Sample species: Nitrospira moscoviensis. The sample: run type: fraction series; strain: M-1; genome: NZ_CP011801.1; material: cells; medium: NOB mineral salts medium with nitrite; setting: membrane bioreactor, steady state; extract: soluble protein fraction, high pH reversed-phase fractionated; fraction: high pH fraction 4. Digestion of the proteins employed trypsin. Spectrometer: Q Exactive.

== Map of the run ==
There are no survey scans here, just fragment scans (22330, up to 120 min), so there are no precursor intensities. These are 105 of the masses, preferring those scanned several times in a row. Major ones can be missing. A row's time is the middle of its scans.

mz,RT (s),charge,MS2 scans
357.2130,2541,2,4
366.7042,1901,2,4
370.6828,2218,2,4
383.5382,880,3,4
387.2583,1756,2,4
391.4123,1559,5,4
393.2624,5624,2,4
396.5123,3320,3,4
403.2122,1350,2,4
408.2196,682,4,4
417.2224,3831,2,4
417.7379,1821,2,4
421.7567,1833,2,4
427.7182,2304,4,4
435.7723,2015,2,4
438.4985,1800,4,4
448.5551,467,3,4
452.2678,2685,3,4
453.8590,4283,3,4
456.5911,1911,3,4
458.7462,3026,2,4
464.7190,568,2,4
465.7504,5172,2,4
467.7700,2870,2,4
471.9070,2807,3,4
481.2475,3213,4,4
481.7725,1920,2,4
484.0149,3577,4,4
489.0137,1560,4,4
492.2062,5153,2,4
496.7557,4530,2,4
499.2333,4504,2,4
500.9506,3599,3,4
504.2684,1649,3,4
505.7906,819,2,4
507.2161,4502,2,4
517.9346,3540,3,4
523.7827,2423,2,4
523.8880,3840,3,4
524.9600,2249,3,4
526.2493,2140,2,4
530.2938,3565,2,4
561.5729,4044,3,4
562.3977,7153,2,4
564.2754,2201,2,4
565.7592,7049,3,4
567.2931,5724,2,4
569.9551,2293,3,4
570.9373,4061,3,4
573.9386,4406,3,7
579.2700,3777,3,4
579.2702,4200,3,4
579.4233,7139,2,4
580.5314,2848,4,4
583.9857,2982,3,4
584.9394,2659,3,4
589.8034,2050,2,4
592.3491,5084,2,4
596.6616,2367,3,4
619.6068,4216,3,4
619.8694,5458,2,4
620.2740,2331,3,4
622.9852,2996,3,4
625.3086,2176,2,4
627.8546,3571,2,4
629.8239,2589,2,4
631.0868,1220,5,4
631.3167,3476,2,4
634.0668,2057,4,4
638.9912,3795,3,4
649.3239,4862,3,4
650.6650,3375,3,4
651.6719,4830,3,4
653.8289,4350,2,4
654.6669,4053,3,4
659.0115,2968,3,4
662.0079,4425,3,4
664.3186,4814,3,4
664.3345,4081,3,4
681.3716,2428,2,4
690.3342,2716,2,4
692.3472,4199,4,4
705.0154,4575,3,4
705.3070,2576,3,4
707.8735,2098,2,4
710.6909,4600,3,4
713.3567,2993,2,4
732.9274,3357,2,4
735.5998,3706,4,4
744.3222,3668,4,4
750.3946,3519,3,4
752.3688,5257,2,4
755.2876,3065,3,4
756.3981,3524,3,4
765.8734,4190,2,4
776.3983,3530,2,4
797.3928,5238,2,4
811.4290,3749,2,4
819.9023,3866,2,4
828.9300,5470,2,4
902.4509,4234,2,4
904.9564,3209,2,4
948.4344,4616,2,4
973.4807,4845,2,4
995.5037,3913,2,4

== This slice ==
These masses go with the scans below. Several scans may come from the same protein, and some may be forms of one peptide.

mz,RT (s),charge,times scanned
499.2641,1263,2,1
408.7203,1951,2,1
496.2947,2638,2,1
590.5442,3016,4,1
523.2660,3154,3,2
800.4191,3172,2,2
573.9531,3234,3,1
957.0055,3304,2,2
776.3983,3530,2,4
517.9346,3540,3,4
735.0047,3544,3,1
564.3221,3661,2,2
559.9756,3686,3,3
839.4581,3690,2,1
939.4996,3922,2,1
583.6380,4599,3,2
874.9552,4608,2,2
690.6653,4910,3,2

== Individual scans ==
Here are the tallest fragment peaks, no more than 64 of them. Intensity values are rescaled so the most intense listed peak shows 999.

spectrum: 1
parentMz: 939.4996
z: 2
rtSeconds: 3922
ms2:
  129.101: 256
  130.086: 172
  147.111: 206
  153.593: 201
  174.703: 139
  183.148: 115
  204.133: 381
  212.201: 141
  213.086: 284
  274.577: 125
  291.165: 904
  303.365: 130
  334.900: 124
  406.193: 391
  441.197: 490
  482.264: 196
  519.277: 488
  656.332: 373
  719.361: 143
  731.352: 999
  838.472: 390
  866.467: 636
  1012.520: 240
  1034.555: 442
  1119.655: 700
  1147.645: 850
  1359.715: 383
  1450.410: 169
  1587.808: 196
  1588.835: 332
Marked peaks: y7 731.35, y3 291.17, b11 1147.65, b8 866.47, internal-PDLD 441.20, y5 519.28, b10 1034.56, y4 406.19, a8 838.47, b13 1359.72, y2 204.13, b6 656.33, internal-PD 213.09, y1-H2O 129.10, y10 1012.52, y1 147.11, b9^2 482.26, y1-NH3 130.09
Call: ALDRAEPLPALPDLDSGK, 0.99
From: Uncharacterized protein (NITMOv2_0316, A0A0K2G7A8)

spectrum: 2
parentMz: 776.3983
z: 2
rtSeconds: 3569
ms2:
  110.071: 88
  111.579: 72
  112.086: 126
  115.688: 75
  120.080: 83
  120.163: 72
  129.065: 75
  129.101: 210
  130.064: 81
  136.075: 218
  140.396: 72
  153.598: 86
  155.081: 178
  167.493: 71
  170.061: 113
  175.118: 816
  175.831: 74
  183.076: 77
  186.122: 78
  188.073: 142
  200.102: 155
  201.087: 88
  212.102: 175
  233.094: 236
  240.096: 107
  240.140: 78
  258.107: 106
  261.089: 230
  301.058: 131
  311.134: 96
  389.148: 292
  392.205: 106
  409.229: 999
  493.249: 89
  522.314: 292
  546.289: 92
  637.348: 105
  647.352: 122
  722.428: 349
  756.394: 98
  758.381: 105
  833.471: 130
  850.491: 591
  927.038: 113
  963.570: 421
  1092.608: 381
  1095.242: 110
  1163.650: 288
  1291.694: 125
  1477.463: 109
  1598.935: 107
Marked peaks: y3 409.23, y1 175.12, y7 850.49, y8 963.57, y9 1092.61, y6 722.43, b3 389.15, y4 522.31, y10 1163.65, a2 233.09, b2 261.09, internal-QA 200.10, y7-NH3 833.47, immonium R-NH3 112.09, y11 1291.69, internal-EQ-H2O 240.10, y3-NH3 392.21, internal-EQ 258.11, y11-H2O^2 637.35, internal-AE 201.09, immonium H 110.07, internal-AE-H2O 183.08
Call: MEQAEIQSLLPHR, 0.99
From: 3-hydroxyacyl-[acyl-carrier-protein] dehydratase FabZ (fabZ, A0A0K2GGH0)

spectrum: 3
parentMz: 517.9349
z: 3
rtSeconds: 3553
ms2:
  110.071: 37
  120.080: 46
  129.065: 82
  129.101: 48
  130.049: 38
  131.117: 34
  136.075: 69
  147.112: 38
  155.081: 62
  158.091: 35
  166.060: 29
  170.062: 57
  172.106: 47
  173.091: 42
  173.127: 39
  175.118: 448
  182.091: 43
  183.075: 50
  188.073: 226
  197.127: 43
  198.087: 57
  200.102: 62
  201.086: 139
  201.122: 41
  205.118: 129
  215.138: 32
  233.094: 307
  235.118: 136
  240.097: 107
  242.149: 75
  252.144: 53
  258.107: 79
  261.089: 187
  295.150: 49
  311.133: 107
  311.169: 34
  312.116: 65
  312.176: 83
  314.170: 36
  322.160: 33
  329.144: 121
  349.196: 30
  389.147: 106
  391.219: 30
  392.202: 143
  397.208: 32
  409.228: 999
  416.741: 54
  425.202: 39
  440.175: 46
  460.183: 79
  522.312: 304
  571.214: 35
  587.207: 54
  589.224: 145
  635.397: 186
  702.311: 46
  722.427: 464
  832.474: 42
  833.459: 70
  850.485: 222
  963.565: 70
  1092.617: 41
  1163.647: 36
Same neutral mass as scan 2, in a different charge state and at about the same time. The peaks in common include that scan's y1, y3, y4, y6, y7, y8, y9 and y10.
Marked peaks: y3 409.23, y6 722.43, y1 175.12, a2 233.09, y4 522.31, y7 850.49, b2 261.09, y5 635.40, b5 589.22, y3-NH3 392.20, internal-AE 201.09, internal-PH 235.12, y3^2 205.12, internal-EQA 329.14, internal-EQA-H2O 311.13, internal-EQ-H2O 240.10, b3 389.15, y2 312.18, internal-EQ 258.11, b4 460.18, internal-IQ 242.15, y7-NH3 833.46, y8 963.57, internal-QA 200.10, y7-H2O^2 416.74, internal-AE-H2O 183.08, y2-NH3 295.15, internal-QA-CO 172.11, b6 702.31, internal-AE-CO 173.09, y7-H2O 832.47, y9 1092.62, internal-SL 201.12, internal-SL-CO 173.13, immonium H 110.07, y10 1163.65, internal-AEI 314.17, b5-H2O 571.21, y1-NH3 158.09, y3-H2O 391.22
Call: MEQAEIQSLLPHR, 0.99
From: 3-hydroxyacyl-[acyl-carrier-protein] dehydratase FabZ (fabZ, A0A0K2GGH0)

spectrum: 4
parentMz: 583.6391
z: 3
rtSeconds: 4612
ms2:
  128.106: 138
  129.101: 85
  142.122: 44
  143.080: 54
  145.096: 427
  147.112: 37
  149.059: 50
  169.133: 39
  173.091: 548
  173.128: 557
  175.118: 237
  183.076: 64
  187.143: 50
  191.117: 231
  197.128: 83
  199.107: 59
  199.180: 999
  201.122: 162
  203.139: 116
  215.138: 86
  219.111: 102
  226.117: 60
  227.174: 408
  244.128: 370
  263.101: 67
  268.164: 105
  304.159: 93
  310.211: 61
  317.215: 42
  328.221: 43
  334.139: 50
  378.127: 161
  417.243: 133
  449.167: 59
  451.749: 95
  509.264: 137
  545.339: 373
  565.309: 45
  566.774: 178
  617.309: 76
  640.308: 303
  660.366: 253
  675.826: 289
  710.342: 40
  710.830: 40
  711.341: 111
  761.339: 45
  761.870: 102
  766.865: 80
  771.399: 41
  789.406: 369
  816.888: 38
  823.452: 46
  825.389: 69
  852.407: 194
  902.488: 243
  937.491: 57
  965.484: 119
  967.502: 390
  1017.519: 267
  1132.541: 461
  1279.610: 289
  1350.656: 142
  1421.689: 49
Marked peaks: a2 199.18, internal-TA 173.09, y9 1132.54, internal-TA-CO 145.10, b2 227.17, y4 545.34, internal-DK 244.13, y6 789.41, y10^2 640.31, y11^2 675.83, y10 1279.61, y8 1017.52, y5 660.37, y7 902.49, y1 175.12, internal-AF-CO 191.12, y9^2 566.77, internal-FDD 378.13, y11 1350.66, y8^2 509.26, y3 417.24, y12^2 711.34, internal-AF 219.11, y13^2 761.87, y7^2 451.75, y2 304.16, internal-LT 215.14, internal-LT-H2O 197.13, internal-FD 263.10, b3-H2O 310.21, internal-AFDD 449.17, internal-AA 143.08, internal-AFD 334.14, internal-LT-CO 187.14, y12 1421.69, b3 328.22, y6-H2O 771.40
Call: ILTAAFDDLEDKIER, 0.99
From: CHASE3 domain-containing protein (NITMOv2_4532, A0A0K2GJ01)

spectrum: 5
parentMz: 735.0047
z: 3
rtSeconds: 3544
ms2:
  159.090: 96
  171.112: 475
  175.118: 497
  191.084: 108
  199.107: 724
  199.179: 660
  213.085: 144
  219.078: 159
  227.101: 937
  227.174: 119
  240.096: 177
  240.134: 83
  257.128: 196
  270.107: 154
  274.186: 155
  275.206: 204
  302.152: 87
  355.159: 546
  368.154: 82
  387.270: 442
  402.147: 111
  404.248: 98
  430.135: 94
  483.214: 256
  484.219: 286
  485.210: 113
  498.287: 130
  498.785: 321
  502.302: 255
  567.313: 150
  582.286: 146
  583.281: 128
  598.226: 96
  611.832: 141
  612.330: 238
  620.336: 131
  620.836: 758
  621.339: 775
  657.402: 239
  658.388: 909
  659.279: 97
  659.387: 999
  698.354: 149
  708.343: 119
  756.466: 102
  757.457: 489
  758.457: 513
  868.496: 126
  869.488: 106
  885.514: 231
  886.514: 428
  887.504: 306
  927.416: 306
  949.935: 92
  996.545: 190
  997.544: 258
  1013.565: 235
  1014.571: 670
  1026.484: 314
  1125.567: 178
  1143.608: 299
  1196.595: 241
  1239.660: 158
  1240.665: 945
Marked peaks: b2 171.11, y8 1026.48, y7 927.42, y10 1196.60, y2 275.21, y9 1125.57, y4 567.31, y5 698.35, y3 404.25, y17^2 949.94, b3 302.15
Call: VAMSPDGC(cam)SVAVVNDMYEKK at M+3, 0.90
From: Uncharacterized protein (NITMOv2_1154, A0A0K2G9G9)

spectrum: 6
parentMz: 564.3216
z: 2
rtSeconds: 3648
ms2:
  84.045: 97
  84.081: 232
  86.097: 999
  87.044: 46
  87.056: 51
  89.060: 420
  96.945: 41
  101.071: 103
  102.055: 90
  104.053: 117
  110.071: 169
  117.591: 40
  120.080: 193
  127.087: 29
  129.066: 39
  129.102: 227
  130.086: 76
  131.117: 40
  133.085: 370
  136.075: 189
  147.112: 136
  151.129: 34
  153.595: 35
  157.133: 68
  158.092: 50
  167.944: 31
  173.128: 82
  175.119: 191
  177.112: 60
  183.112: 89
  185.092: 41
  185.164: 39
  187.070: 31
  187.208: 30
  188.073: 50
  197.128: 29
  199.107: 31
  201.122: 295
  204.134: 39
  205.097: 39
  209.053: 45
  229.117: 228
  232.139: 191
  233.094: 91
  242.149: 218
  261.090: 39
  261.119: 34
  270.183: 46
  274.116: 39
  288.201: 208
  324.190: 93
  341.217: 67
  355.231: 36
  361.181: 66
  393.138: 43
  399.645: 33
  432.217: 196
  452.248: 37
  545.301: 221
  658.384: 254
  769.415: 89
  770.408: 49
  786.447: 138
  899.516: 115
Marked peaks: immonium L/I 86.10, a2 201.12, y6 658.38, b2 229.12, y5 545.30, internal-LQ 242.15, y4 432.22, y2 232.14, y1 175.12, y7 786.45, y8 899.52, immonium Q 101.07, immonium E-H2O 84.05, b3-H2O 324.19, a1 102.06, y7-NH3 769.42, internal-VLQ 341.22, y3 361.18, y1-NH3 158.09, b4-H2O 452.25, internal-LQL 355.23, internal-EG 187.07
Call: EVLQLLAEGR, 0.99
From: Response regulator, LuxR family (NITMOv2_4017, A0A0K2GHK1)

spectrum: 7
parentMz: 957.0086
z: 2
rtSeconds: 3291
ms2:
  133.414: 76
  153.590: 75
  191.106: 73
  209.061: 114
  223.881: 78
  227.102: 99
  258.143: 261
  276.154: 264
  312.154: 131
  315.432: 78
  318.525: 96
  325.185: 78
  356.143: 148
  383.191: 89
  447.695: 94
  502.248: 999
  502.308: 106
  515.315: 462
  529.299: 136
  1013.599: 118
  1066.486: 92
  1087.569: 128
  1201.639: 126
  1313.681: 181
Marked peaks: y4 502.25, y2 276.15, y2-H2O 258.14, internal-PEE 356.14, b3 325.19
Call: LPNPGEAHINGVIVPEEK, 0.60
From: Pyruvate:ferredoxin oxidoreductase delta subunit (PorD) (porD, A0A0K2G8I3), if the peptide is right

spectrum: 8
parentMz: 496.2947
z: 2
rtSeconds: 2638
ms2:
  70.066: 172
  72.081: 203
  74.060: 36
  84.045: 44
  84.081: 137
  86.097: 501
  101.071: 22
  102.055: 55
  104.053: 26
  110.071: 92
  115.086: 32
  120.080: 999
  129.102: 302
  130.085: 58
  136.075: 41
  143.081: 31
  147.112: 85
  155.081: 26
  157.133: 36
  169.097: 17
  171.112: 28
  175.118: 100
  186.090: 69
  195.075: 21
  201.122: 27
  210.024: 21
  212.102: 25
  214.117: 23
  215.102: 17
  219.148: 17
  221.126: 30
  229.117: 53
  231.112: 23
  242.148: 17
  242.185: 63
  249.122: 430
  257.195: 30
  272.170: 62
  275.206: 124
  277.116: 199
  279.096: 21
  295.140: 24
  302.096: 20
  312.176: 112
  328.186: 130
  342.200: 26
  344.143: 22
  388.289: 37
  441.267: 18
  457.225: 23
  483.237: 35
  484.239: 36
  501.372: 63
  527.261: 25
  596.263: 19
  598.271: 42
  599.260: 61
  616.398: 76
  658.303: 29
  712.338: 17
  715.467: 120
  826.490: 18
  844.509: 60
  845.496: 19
Marked peaks: immonium F 120.08, immonium L/I 86.10, a2 249.12, y1-H2O 129.10, immonium V 72.08, b2 277.12, immonium K-NH3 84.08, internal-VDL 328.19, y2 275.21, y6 715.47, y1 147.11, y5 616.40, y4 501.37, internal-LK 242.19, y7 844.51, y1-NH3 130.09, immonium E 102.06, internal-EV 229.12, immonium E-H2O 84.05, y3 388.29, y2-H2O 257.20, internal-EV-CO 201.12, internal-DLL 342.20, internal-EVDL 457.23, internal-EVD 344.14, internal-VDLL 441.27, y7-H2O 826.49, internal-VD 215.10
Call: FEVDLLKK, 0.99
From: 3-hydroxyacyl-[acyl-carrier-protein] dehydratase FabZ (fabZ, A0A0K2GGH0)

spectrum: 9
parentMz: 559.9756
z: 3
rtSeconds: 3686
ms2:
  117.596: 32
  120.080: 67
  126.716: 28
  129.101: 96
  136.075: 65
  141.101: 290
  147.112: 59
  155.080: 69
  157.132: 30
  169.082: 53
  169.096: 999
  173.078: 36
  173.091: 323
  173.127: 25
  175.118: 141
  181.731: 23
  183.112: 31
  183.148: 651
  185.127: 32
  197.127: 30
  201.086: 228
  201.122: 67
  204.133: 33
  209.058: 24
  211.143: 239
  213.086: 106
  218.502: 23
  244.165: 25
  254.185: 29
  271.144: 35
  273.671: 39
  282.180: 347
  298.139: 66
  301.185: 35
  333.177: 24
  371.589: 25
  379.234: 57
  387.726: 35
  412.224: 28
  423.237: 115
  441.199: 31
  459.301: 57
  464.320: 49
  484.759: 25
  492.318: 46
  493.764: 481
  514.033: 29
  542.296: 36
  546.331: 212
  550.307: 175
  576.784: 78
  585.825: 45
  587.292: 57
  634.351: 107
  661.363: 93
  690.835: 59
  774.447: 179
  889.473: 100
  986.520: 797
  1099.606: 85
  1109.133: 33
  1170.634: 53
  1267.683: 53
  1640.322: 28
Marked peaks: internal-PA 169.10, y9 986.52, internal-PL-CO 183.15, y9^2 493.76, internal-LPA 282.18, a2 173.09, internal-PA-CO 141.10, internal-PL 211.14, b2 201.09, y5 546.33, y7 774.45, y10^2 550.31, y1 175.12, y12^2 634.35, internal-PD 213.09, y8 889.47, y6 661.36, y10 1099.61, b3 298.14, internal-PLPA 379.23, y4 459.30, y12 1267.68, y11 1170.63, internal-PLPAL 492.32, y11^2 585.83, y5^2 273.67, y7^2 387.73, internal-AL 185.13, internal-PDLD 441.20, internal-AL-CO 157.13, y9-H2O^2 484.76
Call: AEPLPALPDLDSGKVR, 0.99
From: Uncharacterized protein (NITMOv2_0316, A0A0K2G7A8)

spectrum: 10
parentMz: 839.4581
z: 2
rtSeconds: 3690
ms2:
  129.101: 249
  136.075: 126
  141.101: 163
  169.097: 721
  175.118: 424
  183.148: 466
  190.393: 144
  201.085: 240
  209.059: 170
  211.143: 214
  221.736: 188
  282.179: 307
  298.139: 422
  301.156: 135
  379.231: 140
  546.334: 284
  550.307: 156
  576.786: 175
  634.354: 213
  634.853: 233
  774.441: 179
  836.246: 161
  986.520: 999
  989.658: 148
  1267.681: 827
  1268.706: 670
The same neutral mass as scan 9, in a different charge state and at about the same time. Recurring here: scan 9's b3, y1, y5, y7, y9, y10^2, y12 and y12^2.
Marked peaks: y9 986.52, y12 1267.68, internal-PA 169.10, internal-PL-CO 183.15, y1 175.12, b3 298.14, internal-LPA 282.18, y5 546.33, b2 201.09, y12^2 M+1 634.85, internal-PL 211.14, y12^2 634.35, y7 774.44, internal-PA-CO 141.10, y10^2 550.31, internal-PLPA 379.23
Call: AEPLPALPDLDSGKVR, 0.99
From: Uncharacterized protein (NITMOv2_0316, A0A0K2G7A8)

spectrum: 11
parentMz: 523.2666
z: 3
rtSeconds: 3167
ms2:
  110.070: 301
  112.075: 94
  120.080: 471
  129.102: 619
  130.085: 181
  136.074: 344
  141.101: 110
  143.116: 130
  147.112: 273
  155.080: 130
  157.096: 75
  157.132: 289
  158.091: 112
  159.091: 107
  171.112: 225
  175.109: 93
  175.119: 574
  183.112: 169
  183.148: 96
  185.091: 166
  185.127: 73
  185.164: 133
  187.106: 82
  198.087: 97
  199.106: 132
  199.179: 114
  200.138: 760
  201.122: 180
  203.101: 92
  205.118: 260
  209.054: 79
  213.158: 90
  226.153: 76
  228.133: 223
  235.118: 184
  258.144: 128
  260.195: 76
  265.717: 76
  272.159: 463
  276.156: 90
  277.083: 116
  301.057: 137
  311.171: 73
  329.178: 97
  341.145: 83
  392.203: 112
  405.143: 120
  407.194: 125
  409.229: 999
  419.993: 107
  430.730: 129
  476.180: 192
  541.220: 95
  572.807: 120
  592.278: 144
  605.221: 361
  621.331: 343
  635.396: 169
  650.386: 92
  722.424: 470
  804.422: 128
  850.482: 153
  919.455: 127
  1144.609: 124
Relative to scan 3, this peptide measures about 16.00 Da heavier. Shared peaks include scan 3's y1, y3, y3^2, y5, y6 and y7. Shifted by that mass: scan 3's b2 to 277.08, b3 to 405.14, b4 to 476.18, b5 to 605.22.
Marked peaks: y3 409.23, y1 175.12, y6 722.42, b5 605.22, immonium H 110.07, y3^2 205.12, b4 476.18, y5 635.40, y7 850.48, b3 405.14, b2 277.08, y1-NH3 158.09, y3-NH3 392.20, internal-IQS 329.18, b5-CH4SO 541.22, b3-CH4SO 341.15, internal-IQS-H2O 311.17
Call: M(ox)EQAEIQSLLPHR, 0.99
From: 3-hydroxyacyl-[acyl-carrier-protein] dehydratase FabZ (fabZ, A0A0K2GGH0)

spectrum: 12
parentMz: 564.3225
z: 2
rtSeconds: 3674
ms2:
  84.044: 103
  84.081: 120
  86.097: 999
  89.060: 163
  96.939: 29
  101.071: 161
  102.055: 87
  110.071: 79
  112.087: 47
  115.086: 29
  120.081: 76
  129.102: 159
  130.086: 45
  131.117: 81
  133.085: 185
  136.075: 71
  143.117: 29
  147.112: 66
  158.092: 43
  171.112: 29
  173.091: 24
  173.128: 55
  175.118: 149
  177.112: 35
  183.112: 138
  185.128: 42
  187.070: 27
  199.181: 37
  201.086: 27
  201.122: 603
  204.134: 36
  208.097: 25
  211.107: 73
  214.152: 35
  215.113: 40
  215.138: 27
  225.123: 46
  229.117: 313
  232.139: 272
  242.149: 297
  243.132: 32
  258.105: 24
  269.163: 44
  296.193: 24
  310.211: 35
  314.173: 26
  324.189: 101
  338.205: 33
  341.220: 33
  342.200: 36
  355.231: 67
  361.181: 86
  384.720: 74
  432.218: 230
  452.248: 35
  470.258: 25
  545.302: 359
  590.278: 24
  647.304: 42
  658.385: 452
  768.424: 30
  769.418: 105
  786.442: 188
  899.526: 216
Same precursor as scan 6 and at about the same time. Recurring here: scan 6's y1, y2, y3, y4, y5, y6, y7 and y8.
Marked peaks: immonium L/I 86.10, a2 201.12, y6 658.39, y5 545.30, b2 229.12, internal-LQ 242.15, y2 232.14, y4 432.22, y8 899.53, y7 786.44, immonium Q 101.07, y1 175.12, y7-NH3 769.42, immonium E-H2O 84.04, b3-H2O 324.19, a1 102.06, y3 361.18, y7-H2O^2 384.72, b2-H2O 211.11, internal-LQL 355.23, immonium R-NH3 112.09, y1-NH3 158.09, internal-LA 185.13, y2-NH3 215.11, b3 342.20, b4-H2O 452.25, internal-LQ-CO 214.15, internal-EG 187.07, internal-AE 201.09, b4 470.26, internal-AE-CO 173.09, internal-AEG 258.11
Call: EVLQLLAEGR, 0.99
From: Response regulator, LuxR family (NITMOv2_4017, A0A0K2GHK1)

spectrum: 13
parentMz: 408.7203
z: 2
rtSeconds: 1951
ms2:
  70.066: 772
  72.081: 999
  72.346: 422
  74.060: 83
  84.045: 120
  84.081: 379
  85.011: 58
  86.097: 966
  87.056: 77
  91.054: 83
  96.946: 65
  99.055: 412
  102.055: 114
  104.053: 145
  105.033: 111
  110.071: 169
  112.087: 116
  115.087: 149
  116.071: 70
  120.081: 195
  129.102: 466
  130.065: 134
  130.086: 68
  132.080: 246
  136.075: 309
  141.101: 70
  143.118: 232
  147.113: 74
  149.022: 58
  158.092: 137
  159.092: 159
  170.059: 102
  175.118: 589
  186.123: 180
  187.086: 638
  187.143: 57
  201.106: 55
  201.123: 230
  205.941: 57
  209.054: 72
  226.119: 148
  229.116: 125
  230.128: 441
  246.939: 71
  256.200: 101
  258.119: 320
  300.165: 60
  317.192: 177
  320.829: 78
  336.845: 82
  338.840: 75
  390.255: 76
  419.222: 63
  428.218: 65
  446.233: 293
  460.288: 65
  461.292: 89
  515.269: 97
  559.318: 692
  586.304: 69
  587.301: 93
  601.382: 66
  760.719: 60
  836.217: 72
Marked peaks: immonium L/I 86.10, y5 559.32, y1 175.12, a2 230.13, b2 258.12, y4 446.23, y3 317.19, immonium W 159.09, y1-NH3 158.09, immonium E-H2O 84.05, immonium R-NH3 112.09, immonium E 102.06, y4-H2O 428.22, y3-NH3 300.17
Call: AWLEAAR, 0.95
From: HicB-like antitoxin of toxin-antitoxin system domain-containing protein (NITMOv2_3925, A0A0K2GH75)

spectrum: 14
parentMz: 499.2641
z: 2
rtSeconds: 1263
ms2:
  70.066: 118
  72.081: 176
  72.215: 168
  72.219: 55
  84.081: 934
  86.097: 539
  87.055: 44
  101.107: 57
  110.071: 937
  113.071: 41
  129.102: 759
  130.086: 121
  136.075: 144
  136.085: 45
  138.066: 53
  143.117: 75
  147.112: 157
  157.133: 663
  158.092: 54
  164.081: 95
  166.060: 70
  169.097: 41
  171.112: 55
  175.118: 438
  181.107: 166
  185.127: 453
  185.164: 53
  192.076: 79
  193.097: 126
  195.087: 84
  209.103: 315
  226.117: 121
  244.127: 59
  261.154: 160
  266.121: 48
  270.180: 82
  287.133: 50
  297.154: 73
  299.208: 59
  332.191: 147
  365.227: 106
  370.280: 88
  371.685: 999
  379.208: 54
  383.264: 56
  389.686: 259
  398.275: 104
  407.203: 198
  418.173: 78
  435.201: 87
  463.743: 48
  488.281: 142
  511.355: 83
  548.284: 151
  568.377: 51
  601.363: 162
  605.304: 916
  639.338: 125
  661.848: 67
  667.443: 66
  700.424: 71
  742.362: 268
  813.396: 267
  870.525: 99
Marked peaks: y6^2 371.69, immonium H 110.07, y5 605.30, a2 157.13, immonium L/I 86.10, b2 185.13, y1 175.12, internal-AH 209.10, y6 742.36, y7 813.40, y7^2 407.20, internal-AH-CO 181.11, y4 548.28, y3 435.20, internal-HG 195.09, y3-NH3 418.17, internal-GL-CO 143.12, internal-GL 171.11, internal-LAHG 379.21, y1-NH3 158.09, y2-NH3 287.13, internal-AHG 266.12, y8^2 463.74
Call: ALAHGLMER, 0.99
From: Serine hydroxymethyltransferase (glyA, A0A0K2G6K8)
Likely also present: KGLVIGVANK (2+), giving y1 147.11, y2 261.15, b3 299.21, y3 332.19, b4 398.28, y5 488.28, b5 511.36, b6 568.38, y6 601.36, b7 667.44

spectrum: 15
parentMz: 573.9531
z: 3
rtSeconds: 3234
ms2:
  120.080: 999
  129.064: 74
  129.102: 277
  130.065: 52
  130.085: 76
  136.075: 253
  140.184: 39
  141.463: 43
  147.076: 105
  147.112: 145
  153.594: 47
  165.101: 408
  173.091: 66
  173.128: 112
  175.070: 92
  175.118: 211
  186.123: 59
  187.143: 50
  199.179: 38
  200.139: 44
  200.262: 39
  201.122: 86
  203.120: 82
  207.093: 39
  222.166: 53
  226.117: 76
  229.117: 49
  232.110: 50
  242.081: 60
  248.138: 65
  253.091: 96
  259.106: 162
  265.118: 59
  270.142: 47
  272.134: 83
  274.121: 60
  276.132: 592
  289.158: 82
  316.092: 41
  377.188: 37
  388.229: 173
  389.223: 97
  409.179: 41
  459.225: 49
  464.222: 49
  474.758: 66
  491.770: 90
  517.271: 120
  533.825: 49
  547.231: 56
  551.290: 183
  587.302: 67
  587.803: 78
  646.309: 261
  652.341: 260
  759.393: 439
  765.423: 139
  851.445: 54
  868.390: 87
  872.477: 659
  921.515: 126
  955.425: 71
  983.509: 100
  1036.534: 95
Marked peaks: y5 652.34, immonium Y 136.08, y1 175.12, y4 551.29, y3 388.23, y6 765.42, y8 921.52, a2 147.08, y9 1036.53, b2 175.07, y2-NH3 272.13, y2 289.16, y10^2 M+1 587.80, b9 955.43, y10^2 587.30, b3-H2O 270.14, internal-VHDG 409.18
Call: SSLC(cam)VHDGVLTYVNR, 0.99
From: Uncharacterized protein (NITMOv2_1154, A0A0K2G9G9)
Likely also present: FQLIEEVNR (2+), giving b2 276.13, y4 517.27, y5 646.31, y6 759.39, y7 872.48

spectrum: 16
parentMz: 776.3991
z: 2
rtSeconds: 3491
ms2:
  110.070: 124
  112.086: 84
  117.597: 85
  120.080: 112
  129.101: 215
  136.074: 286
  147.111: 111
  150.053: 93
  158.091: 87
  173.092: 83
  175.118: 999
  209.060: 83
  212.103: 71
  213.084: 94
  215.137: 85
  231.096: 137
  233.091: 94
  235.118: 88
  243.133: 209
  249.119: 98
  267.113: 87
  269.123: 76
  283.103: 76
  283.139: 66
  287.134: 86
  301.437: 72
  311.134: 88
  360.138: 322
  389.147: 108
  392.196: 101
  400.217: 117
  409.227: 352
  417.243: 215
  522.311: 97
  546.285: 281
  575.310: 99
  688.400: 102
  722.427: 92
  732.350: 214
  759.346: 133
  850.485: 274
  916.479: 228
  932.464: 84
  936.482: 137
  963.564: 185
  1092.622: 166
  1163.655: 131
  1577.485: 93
The same neutral mass as scan 3, at another charge. Shared peaks include that scan's y1, y3, y4, y6, y7, y8, y9 and y10.
Marked peaks: y1 175.12, y3 409.23, y7 850.49, y8 963.56, y9 1092.62, y10 1163.66, immonium H 110.07, b3 389.15, y4 522.31, a2 233.09, y6 722.43, y1-NH3 158.09, immonium R-NH3 112.09
Call: MEQAEIQSLLPHR, 0.99
From: 3-hydroxyacyl-[acyl-carrier-protein] dehydratase FabZ (fabZ, A0A0K2GGH0)

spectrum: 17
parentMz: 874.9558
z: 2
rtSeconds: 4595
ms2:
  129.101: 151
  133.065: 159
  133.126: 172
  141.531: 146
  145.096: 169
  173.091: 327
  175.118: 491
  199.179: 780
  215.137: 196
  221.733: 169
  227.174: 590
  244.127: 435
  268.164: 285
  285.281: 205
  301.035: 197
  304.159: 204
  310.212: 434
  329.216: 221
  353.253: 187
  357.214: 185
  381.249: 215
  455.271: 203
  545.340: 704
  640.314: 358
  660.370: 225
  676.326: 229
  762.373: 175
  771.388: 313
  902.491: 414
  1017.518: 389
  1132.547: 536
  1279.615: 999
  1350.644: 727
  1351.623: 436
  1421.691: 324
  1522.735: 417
The same neutral mass as scan 4, in a different charge state and at about the same time. Recurring here: scan 4's y5, y7, y8, y9, y10, y10^2, y11 and y12.
Marked peaks: y10 1279.62, a2 199.18, y11 1350.64, y4 545.34, b2 227.17, y9 1132.55, y1 175.12, internal-DK 244.13, b3-H2O 310.21, y13 1522.74, y7 902.49, y8 1017.52, y10^2 640.31, internal-TA 173.09, y12 1421.69, y6-H2O 771.39, y5 660.37, b4-H2O 381.25, y2 304.16, internal-LT 215.14, internal-DKI 357.21, internal-TA-CO 145.10
Call: ILTAAFDDLEDKIER, 0.99
From: CHASE3 domain-containing protein (NITMOv2_4532, A0A0K2GJ01)

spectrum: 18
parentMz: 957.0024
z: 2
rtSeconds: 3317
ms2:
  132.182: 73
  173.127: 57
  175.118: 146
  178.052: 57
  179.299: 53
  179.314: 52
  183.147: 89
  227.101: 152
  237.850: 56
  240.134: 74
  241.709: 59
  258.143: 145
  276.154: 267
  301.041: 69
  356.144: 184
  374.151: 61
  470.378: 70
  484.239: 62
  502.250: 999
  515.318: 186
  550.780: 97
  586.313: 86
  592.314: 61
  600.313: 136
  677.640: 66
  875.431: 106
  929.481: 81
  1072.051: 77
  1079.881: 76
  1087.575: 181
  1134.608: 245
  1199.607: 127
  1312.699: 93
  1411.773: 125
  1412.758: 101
Marked peaks: y4 502.25, y2 276.15, internal-PEE 356.14, internal-PE 227.10, y2-H2O 258.14, b12^2 600.31, b12 1199.61, b14 1411.77, b17-NH3^2 875.43, b11^2 550.78, b13 1312.70, a2 183.15, b9 929.48, y4-H2O 484.24
Call: LPNPGEAHINGVIVPEEK, 0.90
From: Pyruvate:ferredoxin oxidoreductase delta subunit (PorD) (porD, A0A0K2G8I3)

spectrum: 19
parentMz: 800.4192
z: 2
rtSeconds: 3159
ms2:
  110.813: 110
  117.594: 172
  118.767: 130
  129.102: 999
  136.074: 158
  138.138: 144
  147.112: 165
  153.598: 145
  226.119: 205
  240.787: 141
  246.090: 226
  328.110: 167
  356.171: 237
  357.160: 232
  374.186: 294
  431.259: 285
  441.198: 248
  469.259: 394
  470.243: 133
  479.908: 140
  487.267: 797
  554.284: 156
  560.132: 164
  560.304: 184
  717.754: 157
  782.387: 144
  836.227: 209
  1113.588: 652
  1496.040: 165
Marked peaks: y1-H2O 129.10, b4 487.27, y10 1113.59, b4-H2O 469.26, b3 374.19, y4 431.26, internal-LPDD 441.20, b3-H2O 356.17, b3-NH3 357.16, b2 246.09, y5 560.30, y1 147.11, internal-PDDII 554.28, b4-NH3 470.24
Call: MNKLPDDIIEVGQK, 0.90
From: LysM domain-containing protein (NITMOv2_2298, A0A0K2GCW8)

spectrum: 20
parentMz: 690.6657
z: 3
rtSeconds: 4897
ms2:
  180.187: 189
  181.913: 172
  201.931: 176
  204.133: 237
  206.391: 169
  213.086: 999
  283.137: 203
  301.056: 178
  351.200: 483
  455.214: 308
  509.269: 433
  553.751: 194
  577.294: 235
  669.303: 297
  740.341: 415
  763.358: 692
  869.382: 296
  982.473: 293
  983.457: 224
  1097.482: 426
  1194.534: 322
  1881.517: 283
Marked peaks: internal-PD 213.09, b7 763.36, y3 351.20, y5 509.27, y10 1097.48, y7 740.34, y11 1194.53, internal-PDLE 455.21, y6 669.30, y8 869.38, y9 982.47, y2 204.13, b5 577.29, b3-H2O 283.14
Call: DKGYIADIPDLEAC(cam)SAFGK, 0.99
From: HicB-like antitoxin of toxin-antitoxin system domain-containing protein (NITMOv2_3925, A0A0K2GH75)

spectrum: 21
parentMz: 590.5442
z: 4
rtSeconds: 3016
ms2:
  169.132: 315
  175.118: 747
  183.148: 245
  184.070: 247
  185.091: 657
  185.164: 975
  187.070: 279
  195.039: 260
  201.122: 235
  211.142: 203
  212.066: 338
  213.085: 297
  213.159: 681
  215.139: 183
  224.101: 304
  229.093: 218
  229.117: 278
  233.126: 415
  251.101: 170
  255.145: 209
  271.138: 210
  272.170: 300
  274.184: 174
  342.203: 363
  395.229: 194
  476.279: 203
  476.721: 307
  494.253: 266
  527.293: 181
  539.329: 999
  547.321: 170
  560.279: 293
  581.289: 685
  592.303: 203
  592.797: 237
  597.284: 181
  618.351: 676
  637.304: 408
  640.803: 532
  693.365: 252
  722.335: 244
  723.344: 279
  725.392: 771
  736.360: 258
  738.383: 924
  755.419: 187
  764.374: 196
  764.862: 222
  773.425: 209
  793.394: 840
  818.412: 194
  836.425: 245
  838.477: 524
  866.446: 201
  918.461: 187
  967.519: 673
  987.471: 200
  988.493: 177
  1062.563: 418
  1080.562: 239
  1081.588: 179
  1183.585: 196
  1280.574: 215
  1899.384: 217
Marked peaks: none made
Call: unassigned

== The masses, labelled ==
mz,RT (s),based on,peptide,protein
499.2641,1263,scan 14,ALAHGLMER,glyA
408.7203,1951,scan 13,AWLEAAR,HicB-like antitoxin of toxin-antitoxin system domain-containing protein (A0A0K2GH75)
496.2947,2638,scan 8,FEVDLLKK,fabZ
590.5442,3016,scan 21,not assigned,-
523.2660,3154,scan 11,M(ox)EQAEIQSLLPHR,fabZ
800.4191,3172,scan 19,MNKLPDDIIEVGQK,LysM domain-containing protein (A0A0K2GCW8)
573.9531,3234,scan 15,SSLC(cam)VHDGVLTYVNR,Uncharacterized protein (A0A0K2G9G9)
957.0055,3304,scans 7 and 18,LPNPGEAHINGVIVPEEK,porD
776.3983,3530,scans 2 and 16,MEQAEIQSLLPHR,fabZ
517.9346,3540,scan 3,MEQAEIQSLLPHR,fabZ
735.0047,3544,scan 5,VAMSPDGC(cam)SVAVVNDMYEKK at M+3,Uncharacterized protein (A0A0K2G9G9)
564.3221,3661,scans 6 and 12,EVLQLLAEGR,"Response regulator, LuxR family (A0A0K2GHK1)"
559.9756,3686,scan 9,AEPLPALPDLDSGKVR,Uncharacterized protein (A0A0K2G7A8)
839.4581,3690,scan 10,AEPLPALPDLDSGKVR,Uncharacterized protein (A0A0K2G7A8)
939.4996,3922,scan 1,ALDRAEPLPALPDLDSGK,Uncharacterized protein (A0A0K2G7A8)
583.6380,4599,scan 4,ILTAAFDDLEDKIER,CHASE3 domain-containing protein (A0A0K2GJ01)
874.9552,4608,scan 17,ILTAAFDDLEDKIER,CHASE3 domain-containing protein (A0A0K2GJ01)
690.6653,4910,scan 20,DKGYIADIPDLEAC(cam)SAFGK,HicB-like antitoxin of toxin-antitoxin system domain-containing protein (A0A0K2GH75)

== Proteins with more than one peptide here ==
- Scans 1, 9 and 10: 2 peptides of Uncharacterized protein (NITMOv2_0316, A0A0K2G7A8). These scans cover residues 35-54 of its 125 residues.
- Scans 2, 3, 8, 11 and 16: 2 peptides of 3-hydroxyacyl-[acyl-carrier-protein] dehydratase FabZ (fabZ, A0A0K2GGH0). These scans cover residues 1-13 and 105-112 of its 144 residues.
- Scans 5 and 15: 2 peptides of Uncharacterized protein (NITMOv2_1154, A0A0K2G9G9). These scans cover residues 104-118 and 328-347 of its 364 residues.
- Scans 13 and 20: 2 peptides of HicB-like antitoxin of toxin-antitoxin system domain-containing protein (NITMOv2_3925, A0A0K2GH75). These scans cover residues 14-32 and 47-53 of its 73 residues.